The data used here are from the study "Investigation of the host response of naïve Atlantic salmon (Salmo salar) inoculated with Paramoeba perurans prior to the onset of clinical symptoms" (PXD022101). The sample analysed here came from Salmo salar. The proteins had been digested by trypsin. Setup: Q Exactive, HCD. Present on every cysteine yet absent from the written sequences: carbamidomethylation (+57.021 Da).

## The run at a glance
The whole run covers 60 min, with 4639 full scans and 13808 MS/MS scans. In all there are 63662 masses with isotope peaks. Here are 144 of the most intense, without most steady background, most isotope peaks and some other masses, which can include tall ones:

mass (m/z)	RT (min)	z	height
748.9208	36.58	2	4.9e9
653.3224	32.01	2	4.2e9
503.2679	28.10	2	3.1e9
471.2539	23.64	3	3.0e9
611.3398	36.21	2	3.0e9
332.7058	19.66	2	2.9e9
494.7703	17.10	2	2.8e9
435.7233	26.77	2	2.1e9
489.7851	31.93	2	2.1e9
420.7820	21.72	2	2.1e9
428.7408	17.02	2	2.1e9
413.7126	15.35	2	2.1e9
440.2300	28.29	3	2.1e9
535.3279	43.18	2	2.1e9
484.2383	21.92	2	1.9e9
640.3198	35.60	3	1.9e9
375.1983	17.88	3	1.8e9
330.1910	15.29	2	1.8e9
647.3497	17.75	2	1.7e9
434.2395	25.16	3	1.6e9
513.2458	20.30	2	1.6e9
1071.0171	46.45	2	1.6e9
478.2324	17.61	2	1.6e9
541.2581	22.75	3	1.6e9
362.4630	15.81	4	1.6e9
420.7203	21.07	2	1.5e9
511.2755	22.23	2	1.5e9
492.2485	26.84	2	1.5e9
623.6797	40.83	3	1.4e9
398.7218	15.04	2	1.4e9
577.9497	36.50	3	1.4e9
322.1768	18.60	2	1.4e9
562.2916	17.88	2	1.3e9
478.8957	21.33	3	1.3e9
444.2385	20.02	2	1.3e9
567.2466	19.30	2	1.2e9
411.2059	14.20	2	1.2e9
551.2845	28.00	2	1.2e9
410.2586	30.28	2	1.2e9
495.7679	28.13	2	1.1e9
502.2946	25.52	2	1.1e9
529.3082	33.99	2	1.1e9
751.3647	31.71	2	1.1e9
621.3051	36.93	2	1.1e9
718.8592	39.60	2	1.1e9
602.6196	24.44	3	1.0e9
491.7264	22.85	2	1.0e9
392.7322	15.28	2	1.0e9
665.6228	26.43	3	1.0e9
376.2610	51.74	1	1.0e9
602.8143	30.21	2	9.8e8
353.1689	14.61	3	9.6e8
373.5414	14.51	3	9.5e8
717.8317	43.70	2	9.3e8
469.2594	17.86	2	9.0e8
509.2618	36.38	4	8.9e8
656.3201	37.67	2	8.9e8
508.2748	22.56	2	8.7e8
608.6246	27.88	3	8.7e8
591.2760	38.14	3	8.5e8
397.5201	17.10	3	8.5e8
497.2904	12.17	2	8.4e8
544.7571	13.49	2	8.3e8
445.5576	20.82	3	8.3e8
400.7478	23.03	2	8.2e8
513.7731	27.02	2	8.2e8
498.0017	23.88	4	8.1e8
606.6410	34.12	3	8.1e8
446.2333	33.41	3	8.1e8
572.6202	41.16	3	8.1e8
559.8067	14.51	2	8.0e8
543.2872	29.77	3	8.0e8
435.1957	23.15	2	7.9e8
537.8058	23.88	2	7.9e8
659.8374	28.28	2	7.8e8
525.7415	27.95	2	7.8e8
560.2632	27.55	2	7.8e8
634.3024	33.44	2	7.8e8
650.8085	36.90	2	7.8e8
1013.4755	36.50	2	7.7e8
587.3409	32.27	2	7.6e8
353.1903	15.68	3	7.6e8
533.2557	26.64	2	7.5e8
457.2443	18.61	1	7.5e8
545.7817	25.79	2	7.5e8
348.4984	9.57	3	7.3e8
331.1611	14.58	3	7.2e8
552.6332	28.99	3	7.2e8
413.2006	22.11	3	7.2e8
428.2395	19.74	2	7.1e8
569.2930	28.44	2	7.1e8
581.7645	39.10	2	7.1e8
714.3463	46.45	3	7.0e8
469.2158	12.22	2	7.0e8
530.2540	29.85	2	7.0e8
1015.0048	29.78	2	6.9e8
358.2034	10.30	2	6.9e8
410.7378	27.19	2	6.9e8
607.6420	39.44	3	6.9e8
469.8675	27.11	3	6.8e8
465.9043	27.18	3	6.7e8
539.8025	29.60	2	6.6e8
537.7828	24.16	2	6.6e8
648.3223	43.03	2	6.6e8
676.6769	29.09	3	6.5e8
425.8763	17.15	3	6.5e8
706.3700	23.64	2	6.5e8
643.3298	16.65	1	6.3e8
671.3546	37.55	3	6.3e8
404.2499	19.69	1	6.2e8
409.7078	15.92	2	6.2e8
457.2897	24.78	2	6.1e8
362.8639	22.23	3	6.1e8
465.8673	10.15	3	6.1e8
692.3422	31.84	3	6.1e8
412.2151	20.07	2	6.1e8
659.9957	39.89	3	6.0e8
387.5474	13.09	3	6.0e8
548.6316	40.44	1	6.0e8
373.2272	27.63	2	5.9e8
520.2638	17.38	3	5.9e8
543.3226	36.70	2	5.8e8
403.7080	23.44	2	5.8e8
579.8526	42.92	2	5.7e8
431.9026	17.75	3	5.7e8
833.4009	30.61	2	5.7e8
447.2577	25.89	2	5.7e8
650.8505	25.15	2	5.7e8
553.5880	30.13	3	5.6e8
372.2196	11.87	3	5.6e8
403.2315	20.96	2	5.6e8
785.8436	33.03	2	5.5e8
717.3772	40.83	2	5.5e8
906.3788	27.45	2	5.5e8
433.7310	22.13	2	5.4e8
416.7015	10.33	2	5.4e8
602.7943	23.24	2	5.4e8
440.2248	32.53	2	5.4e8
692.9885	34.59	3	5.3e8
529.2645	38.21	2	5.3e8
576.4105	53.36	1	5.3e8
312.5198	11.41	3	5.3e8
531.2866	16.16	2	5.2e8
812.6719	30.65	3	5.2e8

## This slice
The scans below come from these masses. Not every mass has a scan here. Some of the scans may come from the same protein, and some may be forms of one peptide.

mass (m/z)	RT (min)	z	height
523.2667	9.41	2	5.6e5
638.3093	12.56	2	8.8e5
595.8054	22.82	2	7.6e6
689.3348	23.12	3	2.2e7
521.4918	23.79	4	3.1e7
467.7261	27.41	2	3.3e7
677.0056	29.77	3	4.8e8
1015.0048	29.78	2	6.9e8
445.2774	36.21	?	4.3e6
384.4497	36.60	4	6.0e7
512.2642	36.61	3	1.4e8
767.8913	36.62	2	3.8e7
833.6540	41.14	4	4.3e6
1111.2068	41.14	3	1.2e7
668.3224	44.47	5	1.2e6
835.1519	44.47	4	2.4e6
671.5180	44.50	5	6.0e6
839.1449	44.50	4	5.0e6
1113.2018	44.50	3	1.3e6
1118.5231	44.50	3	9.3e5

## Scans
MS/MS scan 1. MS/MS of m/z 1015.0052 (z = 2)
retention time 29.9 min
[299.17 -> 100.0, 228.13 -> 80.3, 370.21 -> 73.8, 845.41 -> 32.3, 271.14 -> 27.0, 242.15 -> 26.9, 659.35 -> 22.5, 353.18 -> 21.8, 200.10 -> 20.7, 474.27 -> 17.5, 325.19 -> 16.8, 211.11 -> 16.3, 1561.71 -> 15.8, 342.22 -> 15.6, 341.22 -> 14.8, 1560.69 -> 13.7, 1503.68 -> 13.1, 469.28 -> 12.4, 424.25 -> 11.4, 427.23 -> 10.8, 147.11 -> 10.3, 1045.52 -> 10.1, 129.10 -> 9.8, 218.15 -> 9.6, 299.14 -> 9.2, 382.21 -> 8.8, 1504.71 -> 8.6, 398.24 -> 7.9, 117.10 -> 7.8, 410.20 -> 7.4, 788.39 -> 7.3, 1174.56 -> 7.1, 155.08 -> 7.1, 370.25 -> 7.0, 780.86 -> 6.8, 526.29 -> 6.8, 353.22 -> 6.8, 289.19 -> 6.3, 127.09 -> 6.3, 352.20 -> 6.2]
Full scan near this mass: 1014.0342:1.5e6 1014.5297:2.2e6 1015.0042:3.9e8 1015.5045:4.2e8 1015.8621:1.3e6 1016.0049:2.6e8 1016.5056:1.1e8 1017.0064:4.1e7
Marked peaks: 147.11: y1 +K, 218.15: y2 +A, 289.19: y3 +A, 474.27: y5 +GQ, 659.35: y7 +GQ, 788.39: y8 +E, 845.41: y9 +G, 1045.52: y11 +SL, 1174.56: y12 +E, 780.86: y16++, 228.13: b2 +VQ, 299.17: b3 +A, 370.21: b4 +A, 469.28: b5 +V, 526.29: b6 +G, 129.10: y1-H2O, 211.11: b2-NH3, 352.20: b4-H2O, 353.18: b4-NH3, 342.22: a4, 127.09: int. GP-CO, 155.08: int. GP, 200.10: int. QA, 242.15: int. AAV, 271.14: int. QAA, 325.19: int. AVGP
Proposed peptide: VQAAVGPMTESLGEGQGQAAK 99%

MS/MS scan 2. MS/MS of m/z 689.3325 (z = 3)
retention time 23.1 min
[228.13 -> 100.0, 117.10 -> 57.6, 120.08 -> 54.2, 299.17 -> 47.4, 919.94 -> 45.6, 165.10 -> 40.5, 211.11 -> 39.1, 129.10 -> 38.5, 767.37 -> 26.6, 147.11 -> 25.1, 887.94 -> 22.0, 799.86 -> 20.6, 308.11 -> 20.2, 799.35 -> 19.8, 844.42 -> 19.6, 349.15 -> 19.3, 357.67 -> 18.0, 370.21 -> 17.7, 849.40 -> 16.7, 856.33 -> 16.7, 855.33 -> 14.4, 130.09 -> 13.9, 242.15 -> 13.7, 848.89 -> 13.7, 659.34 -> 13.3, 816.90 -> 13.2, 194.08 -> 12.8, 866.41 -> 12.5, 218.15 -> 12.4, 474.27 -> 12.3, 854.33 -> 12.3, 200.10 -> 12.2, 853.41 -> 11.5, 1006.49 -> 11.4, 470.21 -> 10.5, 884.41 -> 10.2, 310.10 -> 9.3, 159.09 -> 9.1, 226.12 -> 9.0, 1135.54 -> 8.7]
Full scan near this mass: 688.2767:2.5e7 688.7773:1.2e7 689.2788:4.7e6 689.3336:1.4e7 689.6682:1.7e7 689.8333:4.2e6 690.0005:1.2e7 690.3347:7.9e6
Marked peaks: 147.11: y1 +K, 218.15: y2 +A, 474.27: y5 +GQA, 659.34: y7 +GQ, 844.42: y9 +GQ, 799.35: y16++, 848.89: y17++ +V, 884.41: y18++ +A, 919.94: y19++ +A, 228.13: b2 +VQ, 299.17: b3 +A, 370.21: b4 +A, 129.10: y1-H2O, 130.09: y1-NH3, 211.11: b2-NH3, 200.10: int. QA, 242.15: int. AAV
Proposed peptide: VQAAVGPMTESLGQGQGQAAK + a potassium ion in place of a proton (+37.956 Da) (site open) 40%

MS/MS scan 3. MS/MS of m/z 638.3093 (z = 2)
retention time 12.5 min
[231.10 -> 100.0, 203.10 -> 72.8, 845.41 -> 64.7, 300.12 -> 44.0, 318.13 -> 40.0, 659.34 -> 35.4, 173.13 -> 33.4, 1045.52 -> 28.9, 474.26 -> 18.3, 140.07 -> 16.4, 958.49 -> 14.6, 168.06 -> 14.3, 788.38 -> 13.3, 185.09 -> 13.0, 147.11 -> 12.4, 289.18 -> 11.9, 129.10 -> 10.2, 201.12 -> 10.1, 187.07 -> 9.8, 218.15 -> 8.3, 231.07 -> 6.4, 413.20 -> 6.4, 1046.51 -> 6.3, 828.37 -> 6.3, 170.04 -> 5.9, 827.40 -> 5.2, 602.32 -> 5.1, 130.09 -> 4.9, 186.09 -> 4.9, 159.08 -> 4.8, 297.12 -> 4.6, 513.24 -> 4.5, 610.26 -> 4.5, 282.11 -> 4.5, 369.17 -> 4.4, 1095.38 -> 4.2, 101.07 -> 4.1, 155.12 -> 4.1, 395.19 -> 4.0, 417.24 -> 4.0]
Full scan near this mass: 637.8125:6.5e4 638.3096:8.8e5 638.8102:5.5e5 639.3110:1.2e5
Compared with scan 1, this peptide measures about 753.39 Da lighter. Recurring here: that scan's y1, y2, y3, y5, y7, y8, y9 and y11.
Marked peaks: 147.11: y1 +K, 218.15: y2 +A, 289.18: y3 +A, 417.24: y4 +Q, 474.26: y5 +G, 602.32: y6 +Q, 659.34: y7 +G, 788.38: y8 +E, 845.41: y9 +G, 958.49: y10 +L, 1045.52: y11 +S, 231.10: b2 +TE, 318.13: b3 +S, 129.10: y1-H2O, 130.09: y1-NH3, 201.12: y2-NH3, 827.40: y9-H2O, 828.37: y9-NH3, 300.12: b3-H2O, 413.20: b4-H2O, 203.10: a2, 159.08: int. GE-CO, 186.09: int. GQ, 187.07: int. GE, 101.07: imm Q
Proposed peptide: TESLGEGQGQAAK 99%

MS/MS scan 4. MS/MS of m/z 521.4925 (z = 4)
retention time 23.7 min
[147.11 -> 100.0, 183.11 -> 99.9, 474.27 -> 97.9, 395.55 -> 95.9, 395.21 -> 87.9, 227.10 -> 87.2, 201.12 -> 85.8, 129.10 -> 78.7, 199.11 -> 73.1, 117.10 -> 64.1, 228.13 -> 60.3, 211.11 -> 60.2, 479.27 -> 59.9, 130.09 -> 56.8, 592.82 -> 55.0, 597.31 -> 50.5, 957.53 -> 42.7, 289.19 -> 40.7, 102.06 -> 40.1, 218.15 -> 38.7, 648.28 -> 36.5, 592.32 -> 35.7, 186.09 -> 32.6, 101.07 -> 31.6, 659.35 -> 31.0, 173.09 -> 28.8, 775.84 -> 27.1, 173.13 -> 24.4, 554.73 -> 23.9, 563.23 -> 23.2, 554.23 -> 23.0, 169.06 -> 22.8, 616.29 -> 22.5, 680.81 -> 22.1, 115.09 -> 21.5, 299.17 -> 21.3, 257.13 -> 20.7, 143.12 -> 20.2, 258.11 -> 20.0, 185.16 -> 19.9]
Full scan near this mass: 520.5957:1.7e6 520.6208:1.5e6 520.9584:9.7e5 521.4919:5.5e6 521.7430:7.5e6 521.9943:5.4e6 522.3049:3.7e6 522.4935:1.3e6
Marked peaks: 147.11: y1 +K, 218.15: y2 +A, 289.19: y3 +A, 474.27: y5 +GQ, 659.35: y7 +GQ, 228.13: b2 +VQ, 299.17: b3 +A, 129.10: y1-H2O, 130.09: y1-NH3, 201.12: y2-NH3, 211.11: b2-NH3, 257.13: int. GQA, 101.07: imm Q, 102.06: imm E
Proposed peptide: VQAAVGPM(ox)TESLGEGQGQAAK plus a potassium ion in place of a proton (+37.956 Da), site not determined 35%

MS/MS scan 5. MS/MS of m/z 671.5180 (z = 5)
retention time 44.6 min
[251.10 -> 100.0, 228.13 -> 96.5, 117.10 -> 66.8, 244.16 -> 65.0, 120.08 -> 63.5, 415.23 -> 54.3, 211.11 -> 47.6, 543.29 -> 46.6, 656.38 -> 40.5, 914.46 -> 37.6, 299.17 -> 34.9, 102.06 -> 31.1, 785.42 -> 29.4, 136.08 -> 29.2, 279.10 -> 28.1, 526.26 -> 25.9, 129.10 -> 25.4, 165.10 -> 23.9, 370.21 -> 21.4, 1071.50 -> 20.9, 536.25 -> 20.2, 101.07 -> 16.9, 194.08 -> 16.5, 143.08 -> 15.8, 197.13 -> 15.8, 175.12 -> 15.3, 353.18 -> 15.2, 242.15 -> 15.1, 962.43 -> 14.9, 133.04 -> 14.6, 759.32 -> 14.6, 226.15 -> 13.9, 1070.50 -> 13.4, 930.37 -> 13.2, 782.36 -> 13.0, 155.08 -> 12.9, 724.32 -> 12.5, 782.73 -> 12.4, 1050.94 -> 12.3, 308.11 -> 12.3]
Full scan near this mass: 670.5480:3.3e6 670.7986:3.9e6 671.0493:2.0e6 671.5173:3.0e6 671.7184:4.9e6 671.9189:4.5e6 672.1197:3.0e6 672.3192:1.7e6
Marked peaks: 244.16: y2 +PK, 415.23: y4 +GN, 543.29: y5 +Q, 656.38: y6 +L, 785.42: y7 +E, 914.46: y8 +E, 962.43: y27+++, 228.13: b2 +VQ, 299.17: b3 +A, 370.21: b4 +A, 1071.50: b11, 129.10: y1-H2O, 226.15: y2-H2O, 526.26: y5-NH3, 211.11: b2-NH3, 353.18: b4-NH3, 143.08: int. AA, 155.08: int. GP, 242.15: int. LQ, 251.10: int. DY-CO, 279.10: int. DY, 101.07: imm Q, 102.06: imm E, 136.08: imm Y
Proposed peptide: VQAAVGPMTESLGEGQGQAAKDYIEELQGNPK plus a calcium ion in place of two protons (+37.947 Da), site not determined 40%

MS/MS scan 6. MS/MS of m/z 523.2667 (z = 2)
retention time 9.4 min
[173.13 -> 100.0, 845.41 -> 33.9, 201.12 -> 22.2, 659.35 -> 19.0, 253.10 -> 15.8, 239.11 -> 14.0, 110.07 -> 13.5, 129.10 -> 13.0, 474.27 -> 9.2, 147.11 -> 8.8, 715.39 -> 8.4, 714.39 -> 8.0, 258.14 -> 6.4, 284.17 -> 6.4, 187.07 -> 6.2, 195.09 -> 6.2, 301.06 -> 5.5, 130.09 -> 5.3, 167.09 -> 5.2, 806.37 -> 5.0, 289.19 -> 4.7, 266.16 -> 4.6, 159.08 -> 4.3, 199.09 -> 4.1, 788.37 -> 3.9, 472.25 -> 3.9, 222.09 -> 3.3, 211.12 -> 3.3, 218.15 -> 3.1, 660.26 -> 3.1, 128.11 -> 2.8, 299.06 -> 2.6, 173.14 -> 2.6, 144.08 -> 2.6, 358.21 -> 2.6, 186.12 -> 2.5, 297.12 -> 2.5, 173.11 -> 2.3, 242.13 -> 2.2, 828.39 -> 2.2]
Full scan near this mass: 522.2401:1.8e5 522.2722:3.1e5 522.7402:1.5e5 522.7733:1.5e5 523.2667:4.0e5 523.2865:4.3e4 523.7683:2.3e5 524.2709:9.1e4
Against scan 3, this peptide measures about 230.09 Da lighter. Recurring here: that scan's y1, y2, y3, y5, y7 and y9.
Marked peaks: 147.11: y1 +K, 218.15: y2 +A, 289.19: y3 +A, 474.27: y5 +GQ, 659.35: y7 +GQ, 845.41: y9 +GE, 201.12: b2 +SL, 258.14: b3 +G, 828.39: b9, 129.10: y1-H2O, 130.09: y1-NH3, 173.13: a2, 159.08: int. GE-CO, 187.07: int. GE
Proposed peptide: SLGEGQGQAAK 99%

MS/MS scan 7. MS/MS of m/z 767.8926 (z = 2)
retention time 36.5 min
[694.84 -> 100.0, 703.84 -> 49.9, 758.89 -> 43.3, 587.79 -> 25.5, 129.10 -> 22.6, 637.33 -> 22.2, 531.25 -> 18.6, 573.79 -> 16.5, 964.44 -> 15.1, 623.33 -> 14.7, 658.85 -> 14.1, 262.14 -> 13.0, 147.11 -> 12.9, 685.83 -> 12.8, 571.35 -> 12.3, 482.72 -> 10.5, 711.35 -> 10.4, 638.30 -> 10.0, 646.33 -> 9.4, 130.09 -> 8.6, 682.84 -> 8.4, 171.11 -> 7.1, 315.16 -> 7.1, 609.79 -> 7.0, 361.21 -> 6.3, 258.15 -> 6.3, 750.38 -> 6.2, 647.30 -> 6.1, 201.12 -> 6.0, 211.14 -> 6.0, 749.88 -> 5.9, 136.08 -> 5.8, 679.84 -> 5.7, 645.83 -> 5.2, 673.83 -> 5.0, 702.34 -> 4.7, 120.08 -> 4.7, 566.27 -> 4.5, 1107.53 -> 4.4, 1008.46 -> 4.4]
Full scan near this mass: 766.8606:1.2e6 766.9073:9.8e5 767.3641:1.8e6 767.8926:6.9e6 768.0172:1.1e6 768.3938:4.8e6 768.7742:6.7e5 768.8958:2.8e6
Marked peaks: 147.11: y1 +K, 262.14: y2 +D, 361.21: y3 +V, 571.35: y5 +PL, 1008.46: y9, 1107.53: y10 +V, 682.84: y13++ +SGL, 711.35: y14++ +G, 171.11: b2 +IG, 258.15: b3 +S, 315.16: b4 +G, 964.44: b10, 129.10: y1-H2O, 130.09: y1-NH3, 673.83: y13-H2O++, 702.34: y14-H2O++, 758.89: precursor-H2O++
Proposed peptide: IGSGLVQEAAPLVDK plus a calcium ion in place of two protons (+37.947 Da), site not determined 90%

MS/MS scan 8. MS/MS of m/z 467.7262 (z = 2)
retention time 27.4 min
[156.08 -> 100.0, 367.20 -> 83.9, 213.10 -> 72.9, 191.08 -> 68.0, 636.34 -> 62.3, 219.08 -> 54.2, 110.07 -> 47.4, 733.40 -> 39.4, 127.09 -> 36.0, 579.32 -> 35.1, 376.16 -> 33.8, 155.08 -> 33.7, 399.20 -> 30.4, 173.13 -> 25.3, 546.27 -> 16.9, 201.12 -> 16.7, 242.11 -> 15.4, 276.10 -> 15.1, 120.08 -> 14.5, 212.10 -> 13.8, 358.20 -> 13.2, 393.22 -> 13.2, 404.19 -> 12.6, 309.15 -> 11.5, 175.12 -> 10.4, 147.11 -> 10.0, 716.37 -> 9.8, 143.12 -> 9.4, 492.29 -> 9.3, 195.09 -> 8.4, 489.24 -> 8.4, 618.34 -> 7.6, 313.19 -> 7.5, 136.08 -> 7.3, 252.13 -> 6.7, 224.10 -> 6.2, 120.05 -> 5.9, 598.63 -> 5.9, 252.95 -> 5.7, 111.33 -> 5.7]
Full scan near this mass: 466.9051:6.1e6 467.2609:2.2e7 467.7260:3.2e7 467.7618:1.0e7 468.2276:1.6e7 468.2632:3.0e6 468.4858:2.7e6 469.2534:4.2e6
Marked peaks: 156.08: y1 +H, 213.10: y2 +G, 376.16: y3 +Y, 489.24: y4 +L, 546.27: y5 +G, 716.37: y7 +GL, 219.08: b2 +M(ox)A, 276.10: b3 +G, 195.09: y2-H2O, 155.08: b2-CH4SO, 212.10: b3-CH4SO, 120.05: a1, 191.08: a2, 110.07: imm H, 136.08: imm Y
Proposed peptide: M(ox)AGLGLYGH 99%

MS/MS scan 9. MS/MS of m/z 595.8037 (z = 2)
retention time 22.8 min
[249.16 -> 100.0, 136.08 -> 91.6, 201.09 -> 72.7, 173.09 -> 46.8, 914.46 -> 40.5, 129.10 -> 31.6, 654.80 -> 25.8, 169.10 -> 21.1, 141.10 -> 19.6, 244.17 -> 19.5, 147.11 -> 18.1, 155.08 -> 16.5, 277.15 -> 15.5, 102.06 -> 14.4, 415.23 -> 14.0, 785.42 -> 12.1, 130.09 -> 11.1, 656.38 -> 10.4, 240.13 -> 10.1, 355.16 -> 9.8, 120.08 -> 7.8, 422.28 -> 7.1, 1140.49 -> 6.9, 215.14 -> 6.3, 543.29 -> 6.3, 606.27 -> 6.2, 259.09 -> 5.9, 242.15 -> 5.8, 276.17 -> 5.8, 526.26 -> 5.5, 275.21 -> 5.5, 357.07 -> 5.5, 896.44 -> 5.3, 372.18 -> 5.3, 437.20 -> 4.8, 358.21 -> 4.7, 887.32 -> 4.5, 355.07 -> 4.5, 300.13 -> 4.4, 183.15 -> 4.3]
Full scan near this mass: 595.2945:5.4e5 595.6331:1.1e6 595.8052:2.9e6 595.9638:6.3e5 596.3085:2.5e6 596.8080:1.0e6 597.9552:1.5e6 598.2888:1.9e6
Marked peaks: 147.11: y1 +K, 244.17: y2 +P, 358.21: y3 +N, 415.23: y4 +G, 543.29: y5 +Q, 785.42: y7 +EL, 914.46: y8 +E, 277.15: b2 +YI, 129.10: y1-H2O, 130.09: y1-NH3, 526.26: y5-NH3, 896.44: y8-H2O, 249.16: a2, 242.15: int. LQ, 259.09: int. EE, 300.13: int. QGN, 102.06: imm E, 136.08: imm Y
Proposed peptide: YIEELQGNPK 99%

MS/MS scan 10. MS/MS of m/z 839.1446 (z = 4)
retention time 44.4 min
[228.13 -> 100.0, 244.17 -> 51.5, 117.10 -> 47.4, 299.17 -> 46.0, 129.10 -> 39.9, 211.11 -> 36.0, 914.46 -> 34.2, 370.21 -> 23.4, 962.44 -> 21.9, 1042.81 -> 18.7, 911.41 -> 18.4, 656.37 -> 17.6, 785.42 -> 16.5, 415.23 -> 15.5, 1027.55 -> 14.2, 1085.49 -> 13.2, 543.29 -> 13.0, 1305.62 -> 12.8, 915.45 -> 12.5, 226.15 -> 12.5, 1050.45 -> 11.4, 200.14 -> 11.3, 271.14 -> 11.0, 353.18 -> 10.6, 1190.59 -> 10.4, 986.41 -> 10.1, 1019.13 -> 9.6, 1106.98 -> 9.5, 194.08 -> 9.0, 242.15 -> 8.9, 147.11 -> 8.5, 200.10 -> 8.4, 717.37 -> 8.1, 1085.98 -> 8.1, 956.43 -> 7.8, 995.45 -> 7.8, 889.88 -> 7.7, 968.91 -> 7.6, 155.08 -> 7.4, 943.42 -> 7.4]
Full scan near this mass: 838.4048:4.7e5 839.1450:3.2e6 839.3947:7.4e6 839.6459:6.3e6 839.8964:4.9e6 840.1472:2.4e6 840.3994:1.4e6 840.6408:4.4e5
Relative to scan 1, this peptide measures about 1324.55 Da heavier. Recurring here: that scan's b2, b3, b4 and y1.
Marked peaks: 147.11: y1 +K, 244.17: y2 +P, 415.23: y4 +GN, 543.29: y5 +Q, 656.37: y6 +L, 785.42: y7 +E, 914.46: y8 +E, 1027.55: y9 +I, 1190.59: y10 +Y, 1305.62: y11 +D, 717.37: y12++ +K, 943.42: y26+++, 962.44: y27+++ +G, 995.45: y28+++ +V, 1019.13: y29+++ +A, 1042.81: y30+++ +A, 1085.49: y31+++ +Q, 228.13: b2 +VQ, 299.17: b3 +A, 370.21: b4 +A, 129.10: y1-H2O, 226.15: y2-H2O, 211.11: b2-NH3, 353.18: b4-NH3, 200.14: a2, 155.08: int. GP, 200.10: int. QA, 242.15: int. LQ, 271.14: int. QAA
Proposed peptide: VQAAVGPMTESLGEGQGQAAKDYIEELQGNPK, carrying a calcium ion in place of two protons (+37.947 Da) at an undetermined site 90%

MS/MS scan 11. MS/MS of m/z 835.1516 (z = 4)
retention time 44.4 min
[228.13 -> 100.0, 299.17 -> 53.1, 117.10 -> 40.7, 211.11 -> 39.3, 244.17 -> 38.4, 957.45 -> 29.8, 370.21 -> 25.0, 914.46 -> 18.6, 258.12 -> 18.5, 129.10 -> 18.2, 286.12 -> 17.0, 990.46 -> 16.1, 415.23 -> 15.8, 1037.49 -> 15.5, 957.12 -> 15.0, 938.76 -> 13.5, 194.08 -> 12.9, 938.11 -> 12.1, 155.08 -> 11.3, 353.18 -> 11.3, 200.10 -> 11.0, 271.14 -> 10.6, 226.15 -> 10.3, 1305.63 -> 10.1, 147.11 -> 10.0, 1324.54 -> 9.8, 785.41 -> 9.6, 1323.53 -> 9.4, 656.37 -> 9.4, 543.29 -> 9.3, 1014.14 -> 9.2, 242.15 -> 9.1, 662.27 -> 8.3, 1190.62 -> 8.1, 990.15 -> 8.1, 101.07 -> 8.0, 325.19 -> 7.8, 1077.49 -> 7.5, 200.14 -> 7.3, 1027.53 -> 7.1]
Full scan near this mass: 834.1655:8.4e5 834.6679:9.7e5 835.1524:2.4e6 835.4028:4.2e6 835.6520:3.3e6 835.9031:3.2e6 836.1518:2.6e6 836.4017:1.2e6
Relative to scan 10, the neutral mass is about 15.97 Da lighter. The peaks in common include that scan's y2, y4, y5, y6, y7, y8, y10 and y11. Moved by the same mass, divided by the ion's charge: scan 10's y26+++ to 938.11, y27+++ to 957.12, y30+++ to 1037.49.
Marked peaks: 147.11: y1 +K, 244.17: y2 +P, 415.23: y4 +GN, 543.29: y5 +Q, 656.37: y6 +L, 785.41: y7 +E, 914.46: y8 +E, 1190.62: y10 +YI, 1305.63: y11 +D, 938.11: y26+++, 957.12: y27+++ +G, 1037.49: y30+++ +AAV, 228.13: b2 +VQ, 299.17: b3 +A, 370.21: b4 +A, 129.10: y1-H2O, 226.15: y2-H2O, 211.11: b2-NH3, 353.18: b4-NH3, 200.14: a2, 155.08: int. GP, 200.10: int. QA, 242.15: int. LQ, 271.14: int. QAA, 325.19: int. AVGP, 101.07: imm Q, 957.45: y27+++ 13C
Proposed peptide: VQAAVGPMTESLGEGQGQAAKDYIEELQGNPK + a sodium ion in place of a proton (+21.982 Da) (site open) 90%

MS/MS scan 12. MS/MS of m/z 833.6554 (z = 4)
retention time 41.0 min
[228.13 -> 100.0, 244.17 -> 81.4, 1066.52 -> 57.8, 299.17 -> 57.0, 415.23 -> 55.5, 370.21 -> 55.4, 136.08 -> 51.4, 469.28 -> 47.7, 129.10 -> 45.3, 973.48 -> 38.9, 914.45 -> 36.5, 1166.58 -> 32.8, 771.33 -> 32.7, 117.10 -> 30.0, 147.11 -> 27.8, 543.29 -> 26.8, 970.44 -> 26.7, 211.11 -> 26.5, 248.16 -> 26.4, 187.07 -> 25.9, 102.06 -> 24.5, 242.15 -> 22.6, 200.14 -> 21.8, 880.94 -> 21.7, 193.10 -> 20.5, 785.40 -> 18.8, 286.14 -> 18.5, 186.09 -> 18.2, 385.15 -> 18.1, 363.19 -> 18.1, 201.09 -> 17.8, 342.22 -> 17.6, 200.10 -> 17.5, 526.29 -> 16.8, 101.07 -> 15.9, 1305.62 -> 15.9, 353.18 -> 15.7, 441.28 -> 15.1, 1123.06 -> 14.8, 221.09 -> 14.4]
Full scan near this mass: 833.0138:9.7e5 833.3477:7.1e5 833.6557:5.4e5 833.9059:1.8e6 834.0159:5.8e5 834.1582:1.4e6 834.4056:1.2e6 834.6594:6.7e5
Compared with scan 11, the neutral mass is about 5.98 Da lighter. The peaks in common include scan 11's b3, b4, y1, y2, y4, y5, y8 and y11.
Marked peaks: 147.11: y1 +K, 244.17: y2 +P, 415.23: y4 +GN, 543.29: y5 +Q, 914.45: y8 +EEL, 1305.62: y11 +DYI, 880.94: y16++, 973.48: y18++ +GQ, 1066.52: y20++ +GE, 1123.06: y21++ +L, 1166.58: y22++ +S, 228.13: b2 +VQ, 299.17: b3 +A, 370.21: b4 +A, 469.28: b5 +V, 526.29: b6 +G, 129.10: y1-H2O, 211.11: b2-NH3, 353.18: b4-NH3, 200.14: a2, 342.22: a4, 441.28: a5, 186.09: int. GQ, 187.07: int. GE, 200.10: int. QA, 242.15: int. LQ, 101.07: imm Q, 102.06: imm E, 136.08: imm Y
Proposed peptide: VQAAVGPM(ox)TESLGEGQGQAAKDYIEELQGNPK 99%

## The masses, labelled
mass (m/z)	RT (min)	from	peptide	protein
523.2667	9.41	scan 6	SLGEGQGQAAK	Apolipoprotein A-II (A0A1S3RYP1) (or a close relative)
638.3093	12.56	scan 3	TESLGEGQGQAAK	Apolipoprotein A-II (A0A1S3RYP1) (or a close relative)
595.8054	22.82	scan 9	YIEELQGNPK	Apolipoprotein A-II (A0A1S3RYP1)
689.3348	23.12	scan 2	VQAAVGPMTESLGQGQGQAAK + a potassium ion in place of a proton (+37.956 Da) (site open) (only a guess)	Apolipoprotein A-II (A0A1S3RYP1), if the peptide is right
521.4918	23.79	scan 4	VQAAVGPM(ox)TESLGEGQGQAAK with a potassium ion in place of a proton (+37.956 Da); the site is not settled (only a guess)	Apolipoprotein A-II (A0A1S3RYP1) (or a close relative), if the peptide is right
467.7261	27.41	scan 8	M(ox)AGLGLYGH	Apolipoprotein A-II (A0A1S3RYP1)
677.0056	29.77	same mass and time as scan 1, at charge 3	VQAAVGPMTESLGEGQGQAAK	Apolipoprotein A-II (A0A1S3RYP1) (or a close relative)
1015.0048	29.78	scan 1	VQAAVGPMTESLGEGQGQAAK	Apolipoprotein A-II (A0A1S3RYP1) (or a close relative)
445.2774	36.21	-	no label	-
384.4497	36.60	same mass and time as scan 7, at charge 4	IGSGLVQEAAPLVDK + a calcium ion in place of two protons (+37.947 Da) (site open)	Apolipoprotein A-II (A0A1S3RYP1)
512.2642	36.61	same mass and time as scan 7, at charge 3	IGSGLVQEAAPLVDK plus a calcium ion in place of two protons (+37.947 Da), site not determined	Apolipoprotein A-II (A0A1S3RYP1)
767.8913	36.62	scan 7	IGSGLVQEAAPLVDK plus a calcium ion in place of two protons (+37.947 Da), site not determined	Apolipoprotein A-II (A0A1S3RYP1)
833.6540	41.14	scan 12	VQAAVGPM(ox)TESLGEGQGQAAKDYIEELQGNPK	Apolipoprotein A-II (A0A1S3RYP1) (or a close relative)
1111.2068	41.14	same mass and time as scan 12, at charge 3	VQAAVGPM(ox)TESLGEGQGQAAKDYIEELQGNPK	Apolipoprotein A-II (A0A1S3RYP1) (or a close relative)
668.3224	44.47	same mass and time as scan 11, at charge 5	VQAAVGPMTESLGEGQGQAAKDYIEELQGNPK, carrying a sodium ion in place of a proton (+21.982 Da) at an undetermined site	Apolipoprotein A-II (A0A1S3RYP1) (or a close relative)
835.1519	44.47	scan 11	VQAAVGPMTESLGEGQGQAAKDYIEELQGNPK + a sodium ion in place of a proton (+21.982 Da) (site open)	Apolipoprotein A-II (A0A1S3RYP1) (or a close relative)
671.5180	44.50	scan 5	VQAAVGPMTESLGEGQGQAAKDYIEELQGNPK, carrying a calcium ion in place of two protons (+37.947 Da) at an undetermined site (only a guess)	Apolipoprotein A-II (A0A1S3RYP1) (or a close relative), if the peptide is right
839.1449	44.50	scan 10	VQAAVGPMTESLGEGQGQAAKDYIEELQGNPK, carrying a calcium ion in place of two protons (+37.947 Da) at an undetermined site	Apolipoprotein A-II (A0A1S3RYP1) (or a close relative)
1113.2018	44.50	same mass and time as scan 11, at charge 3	VQAAVGPMTESLGEGQGQAAKDYIEELQGNPK with a sodium ion in place of a proton (+21.982 Da) (unlocalised)	Apolipoprotein A-II (A0A1S3RYP1) (or a close relative)
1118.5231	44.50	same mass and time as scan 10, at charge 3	VQAAVGPMTESLGEGQGQAAKDYIEELQGNPK and a calcium ion in place of two protons (+37.947 Da), position not fixed by the fragments	Apolipoprotein A-II (A0A1S3RYP1) (or a close relative)

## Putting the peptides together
- Scans 1, 3, 6, 7, 8, 9, 10, 11 and 12: 7 peptides of Apolipoprotein A-II (LOC106605687, A0A1S3RYP1). These scans cover residues 93-124, 131-145 and 148-156 of its 185 residues. 4 of the peptides could also come from a close relative. Scans 2, 4 and 5 may belong here too.